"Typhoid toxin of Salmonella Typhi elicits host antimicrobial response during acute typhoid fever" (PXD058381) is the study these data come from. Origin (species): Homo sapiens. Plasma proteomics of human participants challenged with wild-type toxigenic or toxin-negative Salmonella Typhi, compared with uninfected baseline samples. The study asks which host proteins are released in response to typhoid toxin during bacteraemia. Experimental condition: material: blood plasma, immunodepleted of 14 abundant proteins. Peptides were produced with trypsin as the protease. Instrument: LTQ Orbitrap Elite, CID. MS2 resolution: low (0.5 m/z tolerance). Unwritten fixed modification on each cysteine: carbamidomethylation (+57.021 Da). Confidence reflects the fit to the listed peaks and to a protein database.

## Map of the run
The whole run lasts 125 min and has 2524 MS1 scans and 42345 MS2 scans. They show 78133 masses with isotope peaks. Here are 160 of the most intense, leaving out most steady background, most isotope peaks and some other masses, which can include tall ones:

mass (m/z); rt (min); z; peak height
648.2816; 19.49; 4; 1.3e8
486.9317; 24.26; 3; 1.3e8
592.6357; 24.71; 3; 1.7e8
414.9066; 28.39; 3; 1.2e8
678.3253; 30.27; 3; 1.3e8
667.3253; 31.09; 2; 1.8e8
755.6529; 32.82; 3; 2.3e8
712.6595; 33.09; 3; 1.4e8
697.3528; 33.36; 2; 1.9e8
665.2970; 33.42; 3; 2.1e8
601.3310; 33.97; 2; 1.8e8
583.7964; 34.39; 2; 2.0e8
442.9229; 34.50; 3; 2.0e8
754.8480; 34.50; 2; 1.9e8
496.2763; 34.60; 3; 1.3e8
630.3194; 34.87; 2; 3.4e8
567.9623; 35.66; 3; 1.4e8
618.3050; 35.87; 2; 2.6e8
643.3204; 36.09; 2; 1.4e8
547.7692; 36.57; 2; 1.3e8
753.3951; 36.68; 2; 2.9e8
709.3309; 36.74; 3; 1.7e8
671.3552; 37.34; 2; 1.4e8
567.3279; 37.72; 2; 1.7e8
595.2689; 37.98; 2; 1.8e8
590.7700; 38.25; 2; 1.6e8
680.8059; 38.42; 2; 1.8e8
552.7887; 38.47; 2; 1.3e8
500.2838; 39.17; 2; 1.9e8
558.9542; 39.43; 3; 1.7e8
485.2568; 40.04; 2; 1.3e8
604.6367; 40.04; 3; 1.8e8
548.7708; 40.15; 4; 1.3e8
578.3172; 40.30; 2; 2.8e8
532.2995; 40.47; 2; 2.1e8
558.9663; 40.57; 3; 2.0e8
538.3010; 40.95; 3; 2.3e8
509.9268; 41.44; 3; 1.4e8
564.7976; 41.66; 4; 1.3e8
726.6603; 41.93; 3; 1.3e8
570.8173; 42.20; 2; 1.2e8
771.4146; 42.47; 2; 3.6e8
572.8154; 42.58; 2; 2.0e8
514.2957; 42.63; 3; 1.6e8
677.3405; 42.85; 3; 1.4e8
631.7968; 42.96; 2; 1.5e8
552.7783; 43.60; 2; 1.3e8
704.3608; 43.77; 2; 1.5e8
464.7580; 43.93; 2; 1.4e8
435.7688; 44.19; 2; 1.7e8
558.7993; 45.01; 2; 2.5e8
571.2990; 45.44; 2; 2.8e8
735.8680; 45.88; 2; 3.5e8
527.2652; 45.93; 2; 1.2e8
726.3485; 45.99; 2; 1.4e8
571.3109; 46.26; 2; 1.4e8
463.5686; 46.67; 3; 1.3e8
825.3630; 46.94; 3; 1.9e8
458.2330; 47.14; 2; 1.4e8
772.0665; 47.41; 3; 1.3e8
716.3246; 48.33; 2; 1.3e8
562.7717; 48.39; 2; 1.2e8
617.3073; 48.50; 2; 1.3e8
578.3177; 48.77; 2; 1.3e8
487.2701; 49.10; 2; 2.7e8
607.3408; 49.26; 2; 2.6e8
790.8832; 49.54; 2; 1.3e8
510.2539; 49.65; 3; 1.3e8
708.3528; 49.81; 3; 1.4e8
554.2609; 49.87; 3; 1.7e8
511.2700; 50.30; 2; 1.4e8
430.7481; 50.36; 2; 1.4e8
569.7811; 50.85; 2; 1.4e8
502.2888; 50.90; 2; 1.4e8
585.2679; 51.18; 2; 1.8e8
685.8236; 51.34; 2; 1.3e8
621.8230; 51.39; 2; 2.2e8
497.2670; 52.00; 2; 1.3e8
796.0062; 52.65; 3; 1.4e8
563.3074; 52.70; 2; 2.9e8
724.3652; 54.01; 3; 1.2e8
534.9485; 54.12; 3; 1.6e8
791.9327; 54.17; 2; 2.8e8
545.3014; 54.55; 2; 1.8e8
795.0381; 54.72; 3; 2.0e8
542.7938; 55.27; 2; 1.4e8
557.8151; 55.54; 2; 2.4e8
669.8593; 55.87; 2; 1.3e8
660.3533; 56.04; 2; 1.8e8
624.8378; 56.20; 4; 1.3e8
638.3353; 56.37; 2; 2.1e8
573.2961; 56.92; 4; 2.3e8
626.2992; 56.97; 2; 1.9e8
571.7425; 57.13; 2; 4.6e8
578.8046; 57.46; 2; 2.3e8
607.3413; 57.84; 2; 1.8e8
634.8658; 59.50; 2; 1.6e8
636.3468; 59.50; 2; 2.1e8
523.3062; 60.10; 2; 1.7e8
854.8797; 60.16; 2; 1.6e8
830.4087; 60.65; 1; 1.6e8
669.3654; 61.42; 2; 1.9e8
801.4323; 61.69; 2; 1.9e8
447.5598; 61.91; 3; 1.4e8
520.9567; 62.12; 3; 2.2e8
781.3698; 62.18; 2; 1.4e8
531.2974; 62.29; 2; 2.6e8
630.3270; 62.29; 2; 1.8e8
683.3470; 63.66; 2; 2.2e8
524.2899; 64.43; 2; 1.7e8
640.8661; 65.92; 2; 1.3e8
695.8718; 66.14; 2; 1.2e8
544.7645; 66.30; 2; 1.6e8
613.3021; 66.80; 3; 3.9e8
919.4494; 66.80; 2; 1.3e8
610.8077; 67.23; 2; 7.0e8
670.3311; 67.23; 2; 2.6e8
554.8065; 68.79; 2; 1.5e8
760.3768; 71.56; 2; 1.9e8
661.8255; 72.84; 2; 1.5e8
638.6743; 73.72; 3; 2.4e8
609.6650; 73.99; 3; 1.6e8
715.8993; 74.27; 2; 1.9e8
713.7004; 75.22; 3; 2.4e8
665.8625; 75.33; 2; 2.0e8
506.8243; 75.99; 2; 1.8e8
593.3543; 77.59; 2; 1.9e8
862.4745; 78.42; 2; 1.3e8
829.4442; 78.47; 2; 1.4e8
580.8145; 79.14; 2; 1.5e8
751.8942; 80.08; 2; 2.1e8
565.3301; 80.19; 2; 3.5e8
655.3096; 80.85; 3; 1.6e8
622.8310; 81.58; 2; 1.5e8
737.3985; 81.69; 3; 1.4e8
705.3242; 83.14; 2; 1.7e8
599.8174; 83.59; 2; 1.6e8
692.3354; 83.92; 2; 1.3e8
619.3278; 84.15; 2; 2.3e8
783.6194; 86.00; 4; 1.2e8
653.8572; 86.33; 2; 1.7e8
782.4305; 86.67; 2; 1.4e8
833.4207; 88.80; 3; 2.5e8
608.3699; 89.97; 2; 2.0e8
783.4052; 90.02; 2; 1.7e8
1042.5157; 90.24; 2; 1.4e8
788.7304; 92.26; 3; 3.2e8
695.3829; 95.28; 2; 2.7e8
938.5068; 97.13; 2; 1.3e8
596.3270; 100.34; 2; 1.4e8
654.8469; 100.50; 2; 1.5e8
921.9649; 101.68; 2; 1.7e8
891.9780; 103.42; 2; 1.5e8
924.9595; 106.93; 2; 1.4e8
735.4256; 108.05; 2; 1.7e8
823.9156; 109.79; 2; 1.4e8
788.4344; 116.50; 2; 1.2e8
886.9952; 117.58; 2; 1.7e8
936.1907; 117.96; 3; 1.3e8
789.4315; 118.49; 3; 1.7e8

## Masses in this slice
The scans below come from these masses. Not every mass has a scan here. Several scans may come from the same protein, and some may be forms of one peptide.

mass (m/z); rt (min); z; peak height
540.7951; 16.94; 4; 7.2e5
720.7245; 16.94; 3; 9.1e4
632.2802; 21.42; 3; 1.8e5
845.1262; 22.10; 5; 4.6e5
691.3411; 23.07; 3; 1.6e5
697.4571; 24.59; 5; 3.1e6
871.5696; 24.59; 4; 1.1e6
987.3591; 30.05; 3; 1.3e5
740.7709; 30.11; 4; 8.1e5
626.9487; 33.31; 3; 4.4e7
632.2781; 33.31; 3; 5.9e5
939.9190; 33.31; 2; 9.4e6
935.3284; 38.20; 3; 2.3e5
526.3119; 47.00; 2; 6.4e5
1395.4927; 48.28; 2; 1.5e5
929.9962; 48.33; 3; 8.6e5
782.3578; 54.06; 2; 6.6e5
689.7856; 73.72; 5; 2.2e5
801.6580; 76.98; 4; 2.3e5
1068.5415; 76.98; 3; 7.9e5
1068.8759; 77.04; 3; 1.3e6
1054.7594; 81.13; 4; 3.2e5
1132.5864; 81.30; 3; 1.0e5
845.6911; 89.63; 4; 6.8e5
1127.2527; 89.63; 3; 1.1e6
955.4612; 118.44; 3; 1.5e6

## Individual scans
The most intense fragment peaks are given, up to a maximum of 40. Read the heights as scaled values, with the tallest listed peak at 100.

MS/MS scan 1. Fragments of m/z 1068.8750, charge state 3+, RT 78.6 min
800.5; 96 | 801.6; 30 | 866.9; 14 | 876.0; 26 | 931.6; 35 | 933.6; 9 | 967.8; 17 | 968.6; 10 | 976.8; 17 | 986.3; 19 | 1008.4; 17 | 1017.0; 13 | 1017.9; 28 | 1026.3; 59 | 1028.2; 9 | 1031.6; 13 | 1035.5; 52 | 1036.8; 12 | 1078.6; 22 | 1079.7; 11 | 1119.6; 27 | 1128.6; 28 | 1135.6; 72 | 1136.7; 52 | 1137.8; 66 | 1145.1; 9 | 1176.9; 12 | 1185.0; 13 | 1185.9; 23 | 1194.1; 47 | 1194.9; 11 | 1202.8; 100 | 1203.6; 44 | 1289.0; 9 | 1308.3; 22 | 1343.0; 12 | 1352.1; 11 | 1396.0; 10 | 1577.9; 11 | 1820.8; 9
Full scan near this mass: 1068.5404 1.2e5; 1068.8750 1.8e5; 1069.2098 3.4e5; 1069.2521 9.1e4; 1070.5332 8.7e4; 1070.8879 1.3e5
Peak identities: 800.5: y7, 931.6: y8, 1078.6: y9, 1135.6: y10, 1176.9: y22++, 1035.5: b20++, 1202.8: b23++, 976.8: b19-H2O++, 1026.3: b20-H2O++, 801.6: y7 isotope, 1079.7: y9 isotope, 1136.7: y10 isotope
Call: HQGTITVNEEGTQATTVTTVGFMPLSTQVR as its M+1 isotope
Confidence: tentative
Close rivals: HQGTITVN(+0.98)EEGTQATTVTTVGFMPLSTQVR (doubtful)
Either deamidation, or the instrument picked a heavier isotope.

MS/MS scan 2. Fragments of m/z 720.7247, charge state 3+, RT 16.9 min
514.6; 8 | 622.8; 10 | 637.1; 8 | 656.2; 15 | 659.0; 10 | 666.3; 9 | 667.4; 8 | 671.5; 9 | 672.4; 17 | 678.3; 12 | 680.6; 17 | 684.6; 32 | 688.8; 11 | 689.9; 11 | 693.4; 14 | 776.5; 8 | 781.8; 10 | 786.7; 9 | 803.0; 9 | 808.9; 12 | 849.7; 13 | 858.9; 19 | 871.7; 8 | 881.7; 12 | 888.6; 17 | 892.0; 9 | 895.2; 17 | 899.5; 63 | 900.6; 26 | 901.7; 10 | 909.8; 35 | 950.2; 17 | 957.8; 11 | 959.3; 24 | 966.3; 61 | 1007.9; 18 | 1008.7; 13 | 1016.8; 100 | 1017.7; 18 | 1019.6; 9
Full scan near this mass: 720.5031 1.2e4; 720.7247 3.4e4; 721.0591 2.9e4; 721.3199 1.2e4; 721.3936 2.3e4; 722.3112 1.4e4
Peak identities: 899.5: y8, 514.6: y9++, 637.1: y11++, 693.4: y12++, 858.9: y15++, 909.8: y16++, 966.3: y17++, 1016.8: y18++, 888.6: b8, 1019.6: b9, 895.2: b16++, 959.3: b17++, 684.6: y12-H2O++, 900.6: y8 isotope
Call: KTITTTEIMNKPEETAKPK
Confidence: confident

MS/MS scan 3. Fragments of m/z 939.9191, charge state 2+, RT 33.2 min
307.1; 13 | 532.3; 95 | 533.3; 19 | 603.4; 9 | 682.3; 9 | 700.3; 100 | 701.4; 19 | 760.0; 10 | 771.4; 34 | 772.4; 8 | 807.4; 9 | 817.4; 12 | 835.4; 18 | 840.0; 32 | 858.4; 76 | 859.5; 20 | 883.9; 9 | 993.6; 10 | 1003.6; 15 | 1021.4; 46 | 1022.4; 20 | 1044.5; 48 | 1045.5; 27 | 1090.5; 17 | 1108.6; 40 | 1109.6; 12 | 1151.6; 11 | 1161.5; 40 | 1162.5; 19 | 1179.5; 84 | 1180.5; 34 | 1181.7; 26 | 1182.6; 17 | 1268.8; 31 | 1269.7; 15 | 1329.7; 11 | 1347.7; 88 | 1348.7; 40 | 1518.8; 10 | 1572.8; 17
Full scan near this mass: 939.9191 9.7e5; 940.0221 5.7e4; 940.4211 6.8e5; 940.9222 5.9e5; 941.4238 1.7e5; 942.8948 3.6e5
Peak identities: 307.1: y2, 532.3: y4, 603.4: y5, 700.3: y6, 771.4: y7, 858.4: y8, 1044.5: y9, 1268.8: y11, 1518.8: y13, 760.0: y13++, 840.0: y14++, 835.4: b7, 1021.4: b8, 1108.6: b9, 1179.5: b10, 1347.7: b12, 1572.8: b14, 682.3: y6-H2O, 817.4: b7-H2O, 1003.6: b8-H2O, 1090.5: b9-H2O, 1161.5: b10-H2O, 1329.7: b12-H2O, 807.4: a7, 993.6: a8, 1151.6: a10, 533.3: y4 isotope, 701.4: y6 isotope, 772.4: y7 isotope, 859.5: y8 isotope, 1022.4: b8 isotope, 1045.5: y9 isotope, 1109.6: b9 isotope, 1162.5: b10-H2O isotope, 1180.5: b10 isotope, 1269.7: y11 isotope, 1348.7: b12 isotope
Call: LSCSYSHWSAPAPQCK
Confidence: confident

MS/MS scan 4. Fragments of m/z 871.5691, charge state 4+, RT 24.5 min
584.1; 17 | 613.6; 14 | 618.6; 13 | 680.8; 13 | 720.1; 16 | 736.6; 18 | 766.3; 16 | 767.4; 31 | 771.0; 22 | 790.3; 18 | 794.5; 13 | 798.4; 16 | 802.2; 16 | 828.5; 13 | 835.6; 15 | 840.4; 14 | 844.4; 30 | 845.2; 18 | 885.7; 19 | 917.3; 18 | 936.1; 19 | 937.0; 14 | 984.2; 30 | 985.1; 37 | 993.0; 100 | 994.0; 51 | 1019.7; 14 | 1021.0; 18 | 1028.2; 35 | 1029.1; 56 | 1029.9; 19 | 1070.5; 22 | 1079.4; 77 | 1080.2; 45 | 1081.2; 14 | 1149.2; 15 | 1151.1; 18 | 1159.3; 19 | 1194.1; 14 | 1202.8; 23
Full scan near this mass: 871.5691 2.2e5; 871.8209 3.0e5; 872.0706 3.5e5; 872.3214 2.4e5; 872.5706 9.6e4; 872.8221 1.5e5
Peak identities: 771.0: y11++, 828.5: y12++, 885.7: y13++, 936.1: y14++, 993.0: y15++, 1028.2: y16++, 1079.4: y17++, 1159.3: y18++, 1202.8: y19++, 802.2: y19+++, 917.3: b7, 584.1: b9++, 985.1: b23+++, 766.3: y6-NH3, 798.4: b13-H2O++
Call: CDQHTDCYSCTANTNDCHWCNDHCVPR
Confidence: fairly confident

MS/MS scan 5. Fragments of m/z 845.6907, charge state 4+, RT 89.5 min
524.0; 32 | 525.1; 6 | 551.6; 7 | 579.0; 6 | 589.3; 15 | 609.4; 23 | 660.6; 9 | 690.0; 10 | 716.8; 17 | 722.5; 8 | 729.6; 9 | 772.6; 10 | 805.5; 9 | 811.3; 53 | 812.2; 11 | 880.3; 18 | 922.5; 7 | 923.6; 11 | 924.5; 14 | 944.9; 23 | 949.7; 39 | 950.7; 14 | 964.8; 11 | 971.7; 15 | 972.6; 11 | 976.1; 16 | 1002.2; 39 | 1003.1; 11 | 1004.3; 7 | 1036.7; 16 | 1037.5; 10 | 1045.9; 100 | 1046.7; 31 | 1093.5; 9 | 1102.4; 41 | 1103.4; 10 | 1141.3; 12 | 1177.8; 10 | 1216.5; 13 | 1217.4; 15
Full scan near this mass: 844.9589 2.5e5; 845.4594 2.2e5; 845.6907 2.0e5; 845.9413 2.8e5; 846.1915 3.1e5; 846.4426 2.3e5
Peak identities: 660.6: y6, 971.7: y9, 579.0: y11++, 772.6: y14++, 880.3: y16++, 944.9: y17++, 1002.2: y18++, 1045.9: y19++, 1102.4: y20++, 1216.5: y22++, 609.4: b6, 722.5: b7, 949.7: b9, 524.0: b10++, 1177.8: b11, 1141.3: b21++, 1036.7: y19-H2O++, 811.3: y22+++ or b15++, 950.7: b9 isotope, 972.6: y9 isotope
Call: VPNQGIIINPMLSDETNICNGKPVDGLTTLR
Confidence: fairly confident

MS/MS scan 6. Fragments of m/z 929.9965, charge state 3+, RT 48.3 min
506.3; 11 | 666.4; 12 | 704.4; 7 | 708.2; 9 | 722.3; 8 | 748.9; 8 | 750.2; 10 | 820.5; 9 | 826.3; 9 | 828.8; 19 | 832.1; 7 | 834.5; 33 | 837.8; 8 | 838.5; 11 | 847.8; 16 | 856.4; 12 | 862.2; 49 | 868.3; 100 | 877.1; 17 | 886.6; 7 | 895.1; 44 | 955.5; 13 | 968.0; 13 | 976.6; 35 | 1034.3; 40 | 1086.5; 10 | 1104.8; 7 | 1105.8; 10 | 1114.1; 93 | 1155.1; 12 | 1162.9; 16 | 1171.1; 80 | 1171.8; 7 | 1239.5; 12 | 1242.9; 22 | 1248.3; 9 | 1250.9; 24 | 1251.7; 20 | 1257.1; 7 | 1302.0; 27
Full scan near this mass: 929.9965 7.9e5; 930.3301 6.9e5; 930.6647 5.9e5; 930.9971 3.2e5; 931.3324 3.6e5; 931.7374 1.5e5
Peak identities: 506.3: y4, 666.4: y5, 826.3: y6, 955.5: y7, 1086.5: y8, 837.8: y12++, 895.1: y13++, 976.6: y14++, 1034.3: y15++, 1114.1: y16++, 1171.1: y17++, 1250.9: y18++, 834.5: y18+++, 868.3: y19+++, 722.3: b6, 1248.3: b19++, 748.9: y11-H2O++, 1104.8: y16-H2O++, 704.4: b6-H2O
Call: DATCNCDYNCQHYMECCPDFK
Confidence: confident

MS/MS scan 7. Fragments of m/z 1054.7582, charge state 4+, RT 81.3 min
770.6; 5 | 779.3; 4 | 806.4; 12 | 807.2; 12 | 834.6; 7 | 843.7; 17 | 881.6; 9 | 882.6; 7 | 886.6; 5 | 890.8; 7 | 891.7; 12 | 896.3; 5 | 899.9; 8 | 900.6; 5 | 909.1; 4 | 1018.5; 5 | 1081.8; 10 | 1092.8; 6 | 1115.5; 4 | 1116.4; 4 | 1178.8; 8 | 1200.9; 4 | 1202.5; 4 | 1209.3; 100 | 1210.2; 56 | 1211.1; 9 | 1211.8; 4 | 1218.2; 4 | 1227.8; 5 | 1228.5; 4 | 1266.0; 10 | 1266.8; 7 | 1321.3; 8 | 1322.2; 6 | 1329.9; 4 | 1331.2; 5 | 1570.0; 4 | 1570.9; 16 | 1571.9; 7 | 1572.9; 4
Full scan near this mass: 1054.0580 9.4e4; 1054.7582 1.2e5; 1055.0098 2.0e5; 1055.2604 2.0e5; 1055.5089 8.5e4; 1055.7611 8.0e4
Peak identities: 881.6: y15++, 1081.8: y19++, 1209.3: y22++, 806.4: y22+++, 1266.0: y23++, 1329.9: y24++, 1115.5: b10, 843.7: b16++, 899.9: b17++, 1227.8: b24++
Call: TPFVTHPGYDTGNGIQLPGTSGQQPSVGQQMIFEEHGFR as its M+1 isotope
Confidence: doubtful
Close rivals: TPFVTHPGYDTGN(+0.98)GIQLPGTSGQQPSVGQQMIFEEHGFR (doubtful)

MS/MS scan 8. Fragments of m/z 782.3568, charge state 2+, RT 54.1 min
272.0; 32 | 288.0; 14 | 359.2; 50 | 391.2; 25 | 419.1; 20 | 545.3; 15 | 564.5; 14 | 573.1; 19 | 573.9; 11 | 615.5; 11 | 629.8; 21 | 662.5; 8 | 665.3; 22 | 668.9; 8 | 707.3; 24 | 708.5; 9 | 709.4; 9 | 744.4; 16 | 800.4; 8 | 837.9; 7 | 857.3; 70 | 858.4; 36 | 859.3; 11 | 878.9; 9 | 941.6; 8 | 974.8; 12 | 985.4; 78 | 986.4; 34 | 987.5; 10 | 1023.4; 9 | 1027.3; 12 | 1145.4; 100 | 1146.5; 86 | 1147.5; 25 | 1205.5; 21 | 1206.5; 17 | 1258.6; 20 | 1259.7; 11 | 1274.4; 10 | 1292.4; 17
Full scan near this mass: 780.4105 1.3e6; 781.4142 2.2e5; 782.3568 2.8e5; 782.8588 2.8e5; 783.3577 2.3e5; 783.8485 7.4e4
Peak identities: 272.0: y2, 359.2: y3, 545.3: y4, 800.4: y7, 857.3: y8, 985.4: y9, 1145.4: y10, 573.1: y10++, 1258.6: y11, 629.8: y11++, 665.3: y12++, 419.1: b4, 707.3: b6, 1205.5: b11, 1292.4: b12, 288.0: b3-H2O, 1274.4: b12-H2O, 391.2: a4, 858.4: y8 isotope, 986.4: y9 isotope, 1146.5: y10 isotope, 1206.5: b11 isotope, 1259.7: y11 isotope
Call: FSAICQGDGT(-18.01)WSPR
Confidence: tentative
Close rivals: FSAICQGD(-18.01)GTWSPR (doubtful)
The fragments leave the site open.

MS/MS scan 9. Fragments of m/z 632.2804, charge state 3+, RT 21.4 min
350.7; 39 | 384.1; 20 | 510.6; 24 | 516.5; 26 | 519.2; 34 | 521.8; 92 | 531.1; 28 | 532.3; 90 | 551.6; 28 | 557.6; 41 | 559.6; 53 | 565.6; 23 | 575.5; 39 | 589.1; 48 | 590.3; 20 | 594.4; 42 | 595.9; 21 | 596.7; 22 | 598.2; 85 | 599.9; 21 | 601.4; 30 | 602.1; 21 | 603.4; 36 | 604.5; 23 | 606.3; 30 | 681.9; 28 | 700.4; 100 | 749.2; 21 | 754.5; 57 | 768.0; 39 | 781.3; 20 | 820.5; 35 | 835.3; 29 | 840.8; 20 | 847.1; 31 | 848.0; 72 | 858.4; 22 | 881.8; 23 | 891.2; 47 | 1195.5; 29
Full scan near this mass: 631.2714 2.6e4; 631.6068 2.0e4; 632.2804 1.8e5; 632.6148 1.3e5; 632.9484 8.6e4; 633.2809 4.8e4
Compared with scan 3, the neutral mass is about 16.00 Da heavier. Shared peaks include scan 3's b7, y4, y5, y6 and y8. Moved by the same mass, divided by the ion's charge: scan 3's b10 to 1195.5, y13++ to 768.0, y14++ to 848.0.
Peak identities: 532.3: y4, 603.4: y5, 700.4: y6, 350.7: y6++, 858.4: y8, 531.1: y9++, 768.0: y13++, 848.0: y14++, 565.6: y14+++, 891.2: y15++, 835.3: b7, 519.2: b8++, 1195.5: b10, 598.2: b10++
Call: LSCSYSHW(+15.99)SAPAPQCK
Confidence: fairly confident

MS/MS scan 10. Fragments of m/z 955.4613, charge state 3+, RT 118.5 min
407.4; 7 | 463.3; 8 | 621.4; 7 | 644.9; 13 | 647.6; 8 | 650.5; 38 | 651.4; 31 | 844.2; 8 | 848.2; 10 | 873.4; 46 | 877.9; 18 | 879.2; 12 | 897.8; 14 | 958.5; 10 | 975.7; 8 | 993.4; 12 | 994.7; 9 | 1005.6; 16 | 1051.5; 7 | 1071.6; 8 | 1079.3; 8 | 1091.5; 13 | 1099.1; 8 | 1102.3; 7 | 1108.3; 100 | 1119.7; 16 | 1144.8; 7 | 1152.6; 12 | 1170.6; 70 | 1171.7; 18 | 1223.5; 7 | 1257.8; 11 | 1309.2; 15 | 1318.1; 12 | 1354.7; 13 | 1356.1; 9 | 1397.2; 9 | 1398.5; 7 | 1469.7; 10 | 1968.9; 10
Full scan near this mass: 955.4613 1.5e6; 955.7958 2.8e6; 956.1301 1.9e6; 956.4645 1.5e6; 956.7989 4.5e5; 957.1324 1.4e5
Peak identities: 650.5: y5, 1005.6: y8, 1119.7: y9, 848.2: y14++, 897.8: y15++, 1318.1: y23++, 958.5: b9, 1071.6: b10, 1170.6: b11, 621.4: b12++, 1354.7: b13, 1469.7: b14, 873.4: b16++, 994.7: b18++, 1051.5: b19++, 1108.3: b20++, 1152.6: b11-H2O, 1223.5: b12-H2O, 1099.1: b20-H2O++, 1171.7: b11 isotope
Call: DDPETEEAALVAIDYINQNLPWGYK
Confidence: fairly confident

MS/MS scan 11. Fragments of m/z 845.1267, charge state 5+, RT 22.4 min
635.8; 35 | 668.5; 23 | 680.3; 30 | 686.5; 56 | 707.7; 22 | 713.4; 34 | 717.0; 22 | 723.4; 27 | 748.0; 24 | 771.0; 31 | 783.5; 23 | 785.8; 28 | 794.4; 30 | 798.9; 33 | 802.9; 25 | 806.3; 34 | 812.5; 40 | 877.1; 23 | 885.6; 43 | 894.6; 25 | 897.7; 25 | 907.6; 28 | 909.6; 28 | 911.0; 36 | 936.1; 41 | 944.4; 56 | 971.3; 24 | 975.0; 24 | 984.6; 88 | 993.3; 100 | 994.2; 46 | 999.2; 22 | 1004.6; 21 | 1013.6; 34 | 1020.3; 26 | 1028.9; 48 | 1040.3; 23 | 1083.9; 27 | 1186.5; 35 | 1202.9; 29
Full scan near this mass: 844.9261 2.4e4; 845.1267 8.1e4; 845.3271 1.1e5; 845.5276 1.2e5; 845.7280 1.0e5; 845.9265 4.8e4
Peak identities: 668.5: y5, 783.5: y6, 771.0: y11++, 885.6: y13++, 936.1: y14++, 1028.9: y16++, 686.5: y16+++, 1202.9: y19++, 1013.6: b8, 748.0: b12++, 909.6: b14++, 1083.9: b17++, 1040.3: y8-NH3
Call: TLDHDRCDQHTDCYSCTAN(+0.98)TNDCHWCNDHCVPR
Confidence: doubtful
Close rivals: TLDHDRCDQHTDCYSCTANTNDCHWCN(+0.98)DHCVPR (doubtful); TLDHDRCDQHTDCYSCTANTNDCHWCNDHCVPR as its M+1 isotope (doubtful); TLDHDRCDQHTDCYSCTANTN(+0.98)DCHWCNDHCVPR (doubtful)

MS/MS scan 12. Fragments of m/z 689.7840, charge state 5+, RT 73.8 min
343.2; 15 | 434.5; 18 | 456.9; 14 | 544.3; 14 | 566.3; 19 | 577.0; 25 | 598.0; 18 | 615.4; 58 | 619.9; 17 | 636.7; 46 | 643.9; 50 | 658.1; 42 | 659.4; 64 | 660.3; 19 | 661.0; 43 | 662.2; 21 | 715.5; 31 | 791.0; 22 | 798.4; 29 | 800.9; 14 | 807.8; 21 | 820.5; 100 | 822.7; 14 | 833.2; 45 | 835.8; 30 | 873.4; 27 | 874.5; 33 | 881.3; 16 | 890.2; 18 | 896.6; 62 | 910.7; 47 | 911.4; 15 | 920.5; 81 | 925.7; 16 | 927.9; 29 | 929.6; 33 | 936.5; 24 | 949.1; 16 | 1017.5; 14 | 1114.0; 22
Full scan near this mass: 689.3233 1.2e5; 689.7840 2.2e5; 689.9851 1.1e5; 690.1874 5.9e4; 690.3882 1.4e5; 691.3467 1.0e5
Peak identities: 659.4: y6, 873.4: y8, 661.0: y18+++, 835.8: y23+++, 910.7: y25+++, 715.5: b6, 577.0: b10++, 800.9: b14++, 820.5: b22+++, 896.6: b24+++, 929.6: b25+++, 544.3: y5-H2O, 660.3: y6 isotope
Call: KKTDELPQLVTLPHPNLHGPEILDVPSTVQK as its M+1 isotope
Confidence: doubtful
Close rivals: KKTDELPQLVTLPHPN(+0.98)LHGPEILDVPSTVQK (doubtful)

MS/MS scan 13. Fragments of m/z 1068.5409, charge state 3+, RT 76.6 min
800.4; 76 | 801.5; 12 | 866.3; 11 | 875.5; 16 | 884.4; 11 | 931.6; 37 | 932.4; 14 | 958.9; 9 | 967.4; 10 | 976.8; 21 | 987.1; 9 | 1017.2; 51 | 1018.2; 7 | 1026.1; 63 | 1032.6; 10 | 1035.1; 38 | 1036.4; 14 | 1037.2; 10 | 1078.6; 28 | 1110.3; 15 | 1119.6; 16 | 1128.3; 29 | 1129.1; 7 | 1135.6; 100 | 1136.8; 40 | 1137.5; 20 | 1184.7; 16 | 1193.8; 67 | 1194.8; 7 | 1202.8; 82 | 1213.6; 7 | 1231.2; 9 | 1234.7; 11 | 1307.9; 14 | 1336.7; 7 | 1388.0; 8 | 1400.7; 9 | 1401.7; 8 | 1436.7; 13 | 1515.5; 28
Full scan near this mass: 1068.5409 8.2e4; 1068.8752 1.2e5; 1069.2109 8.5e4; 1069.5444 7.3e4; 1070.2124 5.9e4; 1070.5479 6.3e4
Peak identities: 800.4: y7, 931.6: y8, 1078.6: y9, 1135.6: y10, 1234.7: y11, 1436.7: y13, 884.4: b17++, 1035.1: b20++, 1202.8: b23++, 1307.9: b25++, 1515.5: b29++, 875.5: b17-H2O++, 1026.1: b20-H2O++, 1128.3: b22-H2O++, 801.5: y7 isotope, 932.4: y8 isotope, 1136.8: y10 isotope
Call: HQGTITVNEEGTQATTVTTVGFMPLSTQVR
Confidence: fairly confident

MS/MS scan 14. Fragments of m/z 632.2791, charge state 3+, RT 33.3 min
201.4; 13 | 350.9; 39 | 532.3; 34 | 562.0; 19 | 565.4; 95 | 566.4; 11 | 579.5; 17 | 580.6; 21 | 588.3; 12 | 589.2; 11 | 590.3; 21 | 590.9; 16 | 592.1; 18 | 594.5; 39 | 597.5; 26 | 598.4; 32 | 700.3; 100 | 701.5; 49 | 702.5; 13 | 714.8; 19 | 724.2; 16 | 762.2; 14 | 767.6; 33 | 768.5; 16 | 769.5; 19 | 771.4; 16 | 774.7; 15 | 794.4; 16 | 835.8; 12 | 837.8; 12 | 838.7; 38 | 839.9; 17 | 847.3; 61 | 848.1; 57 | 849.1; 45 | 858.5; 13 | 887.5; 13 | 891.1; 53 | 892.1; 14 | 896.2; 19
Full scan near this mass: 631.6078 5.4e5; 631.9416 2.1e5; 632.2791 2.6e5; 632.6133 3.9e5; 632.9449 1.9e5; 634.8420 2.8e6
Same precursor as scan 9, but 12 min later. Shared peaks include that scan's b10++, y4, y6, y6++, y8, y13++ and y15++.
Peak identities: 532.3: y4, 700.3: y6, 350.9: y6++, 771.4: y7, 858.5: y8, 724.2: y12++, 767.6: y13++, 891.1: y15++, 598.4: b10++, 701.5: y6 isotope
Call: LSCSYSHW(+15.99)SAPAPQCK
Confidence: leaning
Close rivals: LSCSYSH(+15.99)WSAPAPQCK (doubtful)
The fragments leave the site open.

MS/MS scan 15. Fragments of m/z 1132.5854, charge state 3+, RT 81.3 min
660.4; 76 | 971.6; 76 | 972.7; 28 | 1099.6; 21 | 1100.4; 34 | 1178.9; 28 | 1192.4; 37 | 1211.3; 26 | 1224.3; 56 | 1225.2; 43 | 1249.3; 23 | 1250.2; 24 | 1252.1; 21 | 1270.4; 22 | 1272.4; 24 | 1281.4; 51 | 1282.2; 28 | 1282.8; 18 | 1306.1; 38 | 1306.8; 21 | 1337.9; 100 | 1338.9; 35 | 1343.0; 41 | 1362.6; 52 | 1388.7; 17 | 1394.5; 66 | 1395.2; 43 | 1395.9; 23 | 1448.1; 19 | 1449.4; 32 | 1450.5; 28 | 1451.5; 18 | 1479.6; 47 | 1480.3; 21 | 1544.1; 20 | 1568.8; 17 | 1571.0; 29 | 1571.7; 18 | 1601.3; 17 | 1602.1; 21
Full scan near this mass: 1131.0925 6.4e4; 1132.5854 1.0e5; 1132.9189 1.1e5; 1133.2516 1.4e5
Against scan 5, the neutral mass is about 16.00 Da heavier. Shared peaks include scan 5's y6 and y9. Moved by the same mass, divided by the ion's charge: scan 5's y22++ to 1224.3.
Peak identities: 660.4: y6, 971.6: y9, 1099.6: y10, 1224.3: y22++, 1281.4: y23++, 1337.9: y24++, 1394.5: y25++, 1479.6: y27++, 972.7: y9 isotope
Call: VPNQGIIINPM(+15.99)LSDETNICNGKPVDGLTTLR
Confidence: fairly confident

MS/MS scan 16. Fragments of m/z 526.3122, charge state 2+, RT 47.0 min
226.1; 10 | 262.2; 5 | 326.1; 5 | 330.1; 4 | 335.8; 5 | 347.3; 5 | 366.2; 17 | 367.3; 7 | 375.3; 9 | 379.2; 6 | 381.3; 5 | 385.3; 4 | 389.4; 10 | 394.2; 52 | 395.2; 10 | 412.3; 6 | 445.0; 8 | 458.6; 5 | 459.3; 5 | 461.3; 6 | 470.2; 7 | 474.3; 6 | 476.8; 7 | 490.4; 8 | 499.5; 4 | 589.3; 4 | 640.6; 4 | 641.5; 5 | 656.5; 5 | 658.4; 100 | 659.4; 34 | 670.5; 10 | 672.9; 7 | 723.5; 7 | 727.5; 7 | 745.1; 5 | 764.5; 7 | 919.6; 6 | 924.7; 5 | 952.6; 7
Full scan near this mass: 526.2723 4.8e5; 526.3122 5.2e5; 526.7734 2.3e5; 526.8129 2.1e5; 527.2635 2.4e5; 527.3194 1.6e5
Peak identities: 658.4: y6, 226.1: b2, 394.2: b4, 764.5: b7, 641.5: y6-NH3, 366.2: a4, 395.2: b4 isotope, 659.4: y6 isotope
Call: KPAPKELAPT
Confidence: leaning

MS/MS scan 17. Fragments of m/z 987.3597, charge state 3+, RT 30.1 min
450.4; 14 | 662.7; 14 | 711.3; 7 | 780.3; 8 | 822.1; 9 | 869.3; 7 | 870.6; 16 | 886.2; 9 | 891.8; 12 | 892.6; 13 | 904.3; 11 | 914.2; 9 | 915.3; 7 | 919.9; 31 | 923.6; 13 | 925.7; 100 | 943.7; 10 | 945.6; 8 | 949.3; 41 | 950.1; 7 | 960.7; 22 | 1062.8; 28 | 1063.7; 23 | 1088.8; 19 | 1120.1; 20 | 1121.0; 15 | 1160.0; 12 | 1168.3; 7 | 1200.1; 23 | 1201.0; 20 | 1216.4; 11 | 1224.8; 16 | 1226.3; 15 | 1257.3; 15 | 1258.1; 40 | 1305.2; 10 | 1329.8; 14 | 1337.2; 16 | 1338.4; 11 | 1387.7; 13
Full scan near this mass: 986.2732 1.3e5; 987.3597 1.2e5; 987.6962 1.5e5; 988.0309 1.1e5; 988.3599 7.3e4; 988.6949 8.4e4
Against scan 6, the neutral mass is about 172.09 Da heavier. Shifted by that mass, divided by the ion's charge: that scan's y14++ to 1062.8 (y15++ here), y15++ to 1120.1 (y16++ here), y16++ to 1200.1 (y17++ here), y18++ to 1337.2 (y19++ here), y18+++ to 891.8 (y19+++ here).
Peak identities: 450.4: y3, 662.7: y5, 711.3: y10++, 1062.8: y15++, 1120.1: y16++, 1200.1: y17++, 1337.2: y19++, 891.8: y19+++, 1387.7: y20++, 949.3: y21+++, 1329.8: b20++, 925.7: b14++ or y20+++, 1257.3: y18++ or b10-NH3
Call: DATCNCDYNCQHYM(+15.99)ECCPDFKR
Confidence: confident

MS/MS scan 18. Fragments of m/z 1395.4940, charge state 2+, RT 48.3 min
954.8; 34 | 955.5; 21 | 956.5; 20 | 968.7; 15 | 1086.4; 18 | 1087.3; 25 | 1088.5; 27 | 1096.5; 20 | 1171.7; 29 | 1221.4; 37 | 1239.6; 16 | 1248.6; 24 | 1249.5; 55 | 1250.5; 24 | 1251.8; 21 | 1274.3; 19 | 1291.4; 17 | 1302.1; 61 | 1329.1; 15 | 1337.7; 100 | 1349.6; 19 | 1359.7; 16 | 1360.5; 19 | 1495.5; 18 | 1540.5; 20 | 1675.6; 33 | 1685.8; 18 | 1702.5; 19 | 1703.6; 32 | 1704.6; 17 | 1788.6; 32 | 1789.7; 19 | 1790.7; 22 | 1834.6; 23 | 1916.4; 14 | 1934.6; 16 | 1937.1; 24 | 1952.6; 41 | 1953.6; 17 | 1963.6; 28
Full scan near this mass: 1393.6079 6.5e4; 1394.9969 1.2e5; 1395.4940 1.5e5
Peak identities: 955.5: y7, 1086.4: y8, 1249.5: y9, 1675.6: y12, 1952.6: y14, 1171.7: y17++, 1302.1: y19++, 1337.7: y20++, 1274.3: b10, 1540.5: b12, 1703.6: b13, 1834.6: b14, 1963.6: b15, 1248.6: b19++, 1096.5: b9-H2O, 1250.5: y9 isotope, 1704.6: b13 isotope, 1953.6: y14 isotope
Call: DATCNCDYNCQ(+0.98)HYMECCPDFK as its M+1 isotope
Confidence: leaning
Close rivals: DATCNCDYN(+0.98)CQHYMECCPDFK as its M+1 isotope (doubtful)

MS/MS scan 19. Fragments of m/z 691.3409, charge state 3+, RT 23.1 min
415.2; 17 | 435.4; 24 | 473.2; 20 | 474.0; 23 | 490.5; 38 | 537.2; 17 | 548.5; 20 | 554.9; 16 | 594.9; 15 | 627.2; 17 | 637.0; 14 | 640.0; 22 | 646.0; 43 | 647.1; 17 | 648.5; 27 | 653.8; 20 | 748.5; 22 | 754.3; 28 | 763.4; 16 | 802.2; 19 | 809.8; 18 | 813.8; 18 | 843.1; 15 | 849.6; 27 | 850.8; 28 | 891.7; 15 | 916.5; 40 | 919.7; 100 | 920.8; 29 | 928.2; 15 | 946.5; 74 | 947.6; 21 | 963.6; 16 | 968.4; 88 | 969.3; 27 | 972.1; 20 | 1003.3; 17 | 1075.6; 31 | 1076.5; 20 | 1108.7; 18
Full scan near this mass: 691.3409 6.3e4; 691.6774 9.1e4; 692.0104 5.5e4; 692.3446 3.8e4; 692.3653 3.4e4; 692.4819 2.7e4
Peak identities: 435.4: y3, 548.5: y4, 748.5: y6, 849.6: y7, 946.5: y8, 474.0: y8++, 1075.6: y9, 809.8: y14++, 919.7: y16++, 968.4: y17++, 646.0: y17+++, 963.6: b17++, 490.5: b9-H2O++, 1108.7: b10-H2O, 554.9: b10-H2O++, 763.4: b14++ or b7-H2O, 947.6: y8 isotope, 1076.5: y9 isotope
Call: HPGYKPTTDEPTTVICQK
Confidence: confident

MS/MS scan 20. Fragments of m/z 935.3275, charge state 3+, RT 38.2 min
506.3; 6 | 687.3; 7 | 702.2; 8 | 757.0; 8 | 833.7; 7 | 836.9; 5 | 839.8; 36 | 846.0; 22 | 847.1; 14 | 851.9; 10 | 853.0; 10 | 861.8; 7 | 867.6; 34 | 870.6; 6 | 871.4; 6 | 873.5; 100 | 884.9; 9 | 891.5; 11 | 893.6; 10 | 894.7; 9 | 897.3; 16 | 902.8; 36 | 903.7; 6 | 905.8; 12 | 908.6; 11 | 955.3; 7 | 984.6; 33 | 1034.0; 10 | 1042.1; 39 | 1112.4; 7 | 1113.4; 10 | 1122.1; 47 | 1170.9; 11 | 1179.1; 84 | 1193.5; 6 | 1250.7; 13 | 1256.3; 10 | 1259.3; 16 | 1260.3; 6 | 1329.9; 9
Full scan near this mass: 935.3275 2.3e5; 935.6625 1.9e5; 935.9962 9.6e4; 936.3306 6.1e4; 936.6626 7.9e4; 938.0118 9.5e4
Against scan 6, the neutral mass is about 15.99 Da heavier. Recurring here: scan 6's y4 and y7. Shifted by that mass, divided by the ion's charge: scan 6's y12++ to 846.0, y13++ to 902.8, y14++ to 984.6, y15++ to 1042.1, y16++ to 1122.1.
Peak identities: 506.3: y4, 955.3: y7, 846.0: y12++, 902.8: y13++, 984.6: y14++, 1042.1: y15++, 1122.1: y16++, 1179.1: y17++, 1259.3: y18++, 839.8: y18+++, 873.5: y19+++, 897.3: y20+++, 851.9: b13++, 1329.9: b20++, 757.0: y11-H2O++, 836.9: y12-H2O++, 1256.3: b19++ or b10-H2O
Call: DATCNCDYNCQHYM(+15.99)ECCPDFK
Confidence: confident

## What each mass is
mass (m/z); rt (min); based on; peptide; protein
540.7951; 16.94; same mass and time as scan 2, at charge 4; KTITTTEIMNKPEETAKPK; PRG4
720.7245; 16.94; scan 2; KTITTTEIMNKPEETAKPK; PRG4
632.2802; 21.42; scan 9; LSCSYSHW(+15.99)SAPAPQCK; C4BPA
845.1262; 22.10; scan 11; TLDHDRCDQHTDCYSCTAN(+0.98)TNDCHWCNDHCVPR (modification uncertain); ATRN
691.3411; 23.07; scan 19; HPGYKPTTDEPTTVICQK; C4BPA
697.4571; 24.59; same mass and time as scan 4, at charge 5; CDQHTDCYSCTANTNDCHWCNDHCVPR; ATRN
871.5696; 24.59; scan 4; CDQHTDCYSCTANTNDCHWCNDHCVPR; ATRN
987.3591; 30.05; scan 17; DATCNCDYNCQHYM(+15.99)ECCPDFKR; PRG4
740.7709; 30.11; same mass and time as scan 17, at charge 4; DATCNCDYNCQHYM(+15.99)ECCPDFKR; PRG4
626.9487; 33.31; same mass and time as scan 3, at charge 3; LSCSYSHWSAPAPQCK; C4BPA
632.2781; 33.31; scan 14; LSCSYSHW(+15.99)SAPAPQCK (uncertain); C4BPA, if the peptide is right
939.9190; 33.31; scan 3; LSCSYSHWSAPAPQCK; C4BPA
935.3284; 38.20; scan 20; DATCNCDYNCQHYM(+15.99)ECCPDFK; PRG4
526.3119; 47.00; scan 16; KPAPKELAPT (uncertain); PRG4, if the peptide is right
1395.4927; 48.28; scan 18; DATCNCDYNCQ(+0.98)HYMECCPDFK as its M+1 isotope (uncertain); PRG4
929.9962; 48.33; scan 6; DATCNCDYNCQHYMECCPDFK; PRG4
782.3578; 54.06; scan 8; FSAICQGDGT(-18.01)WSPR (site uncertain); C4BPA
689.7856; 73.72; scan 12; KKTDELPQLVTLPHPNLHGPEILDVPSTVQK as its M+1 isotope (only a guess); FN1, if the peptide is right
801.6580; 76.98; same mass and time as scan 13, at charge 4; HQGTITVNEEGTQATTVTTVGFMPLSTQVR; SERPIND1
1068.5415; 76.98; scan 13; HQGTITVNEEGTQATTVTTVGFMPLSTQVR; SERPIND1
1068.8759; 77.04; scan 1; HQGTITVNEEGTQATTVTTVGFMPLSTQVR as its M+1 isotope (only a guess); SERPIND1, if the peptide is right
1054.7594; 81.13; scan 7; TPFVTHPGYDTGNGIQLPGTSGQQPSVGQQMIFEEHGFR as its M+1 isotope (only a guess); FN1, if the peptide is right
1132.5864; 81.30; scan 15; VPNQGIIINPM(+15.99)LSDETNICNGKPVDGLTTLR; PRG4
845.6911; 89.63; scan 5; VPNQGIIINPMLSDETNICNGKPVDGLTTLR; PRG4
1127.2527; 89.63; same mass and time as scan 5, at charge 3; VPNQGIIINPMLSDETNICNGKPVDGLTTLR; PRG4
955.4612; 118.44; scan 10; DDPETEEAALVAIDYINQNLPWGYK; AHSG

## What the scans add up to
- Scans 2, 5, 6, 15, 17, 18 and 20: 4 peptides of Proteoglycan 4 (PRG4, Q92954). These scans cover residues 41-62, 990-1008 and 1128-1158 of its 1404 residues. Scan 16 may belong here too.
- Scans 3, 8, 9 and 19: 3 peptides of C4b-binding protein alpha chain (C4BPA, P04003). These scans cover residues 333-350, 405-418 and 466-481 of its 597 residues. Scan 14 may belong here too.
- Scans 4 and 11: 2 peptides of Attractin (ATRN, O75882). These scans cover residues 698-730 of its 1429 residues.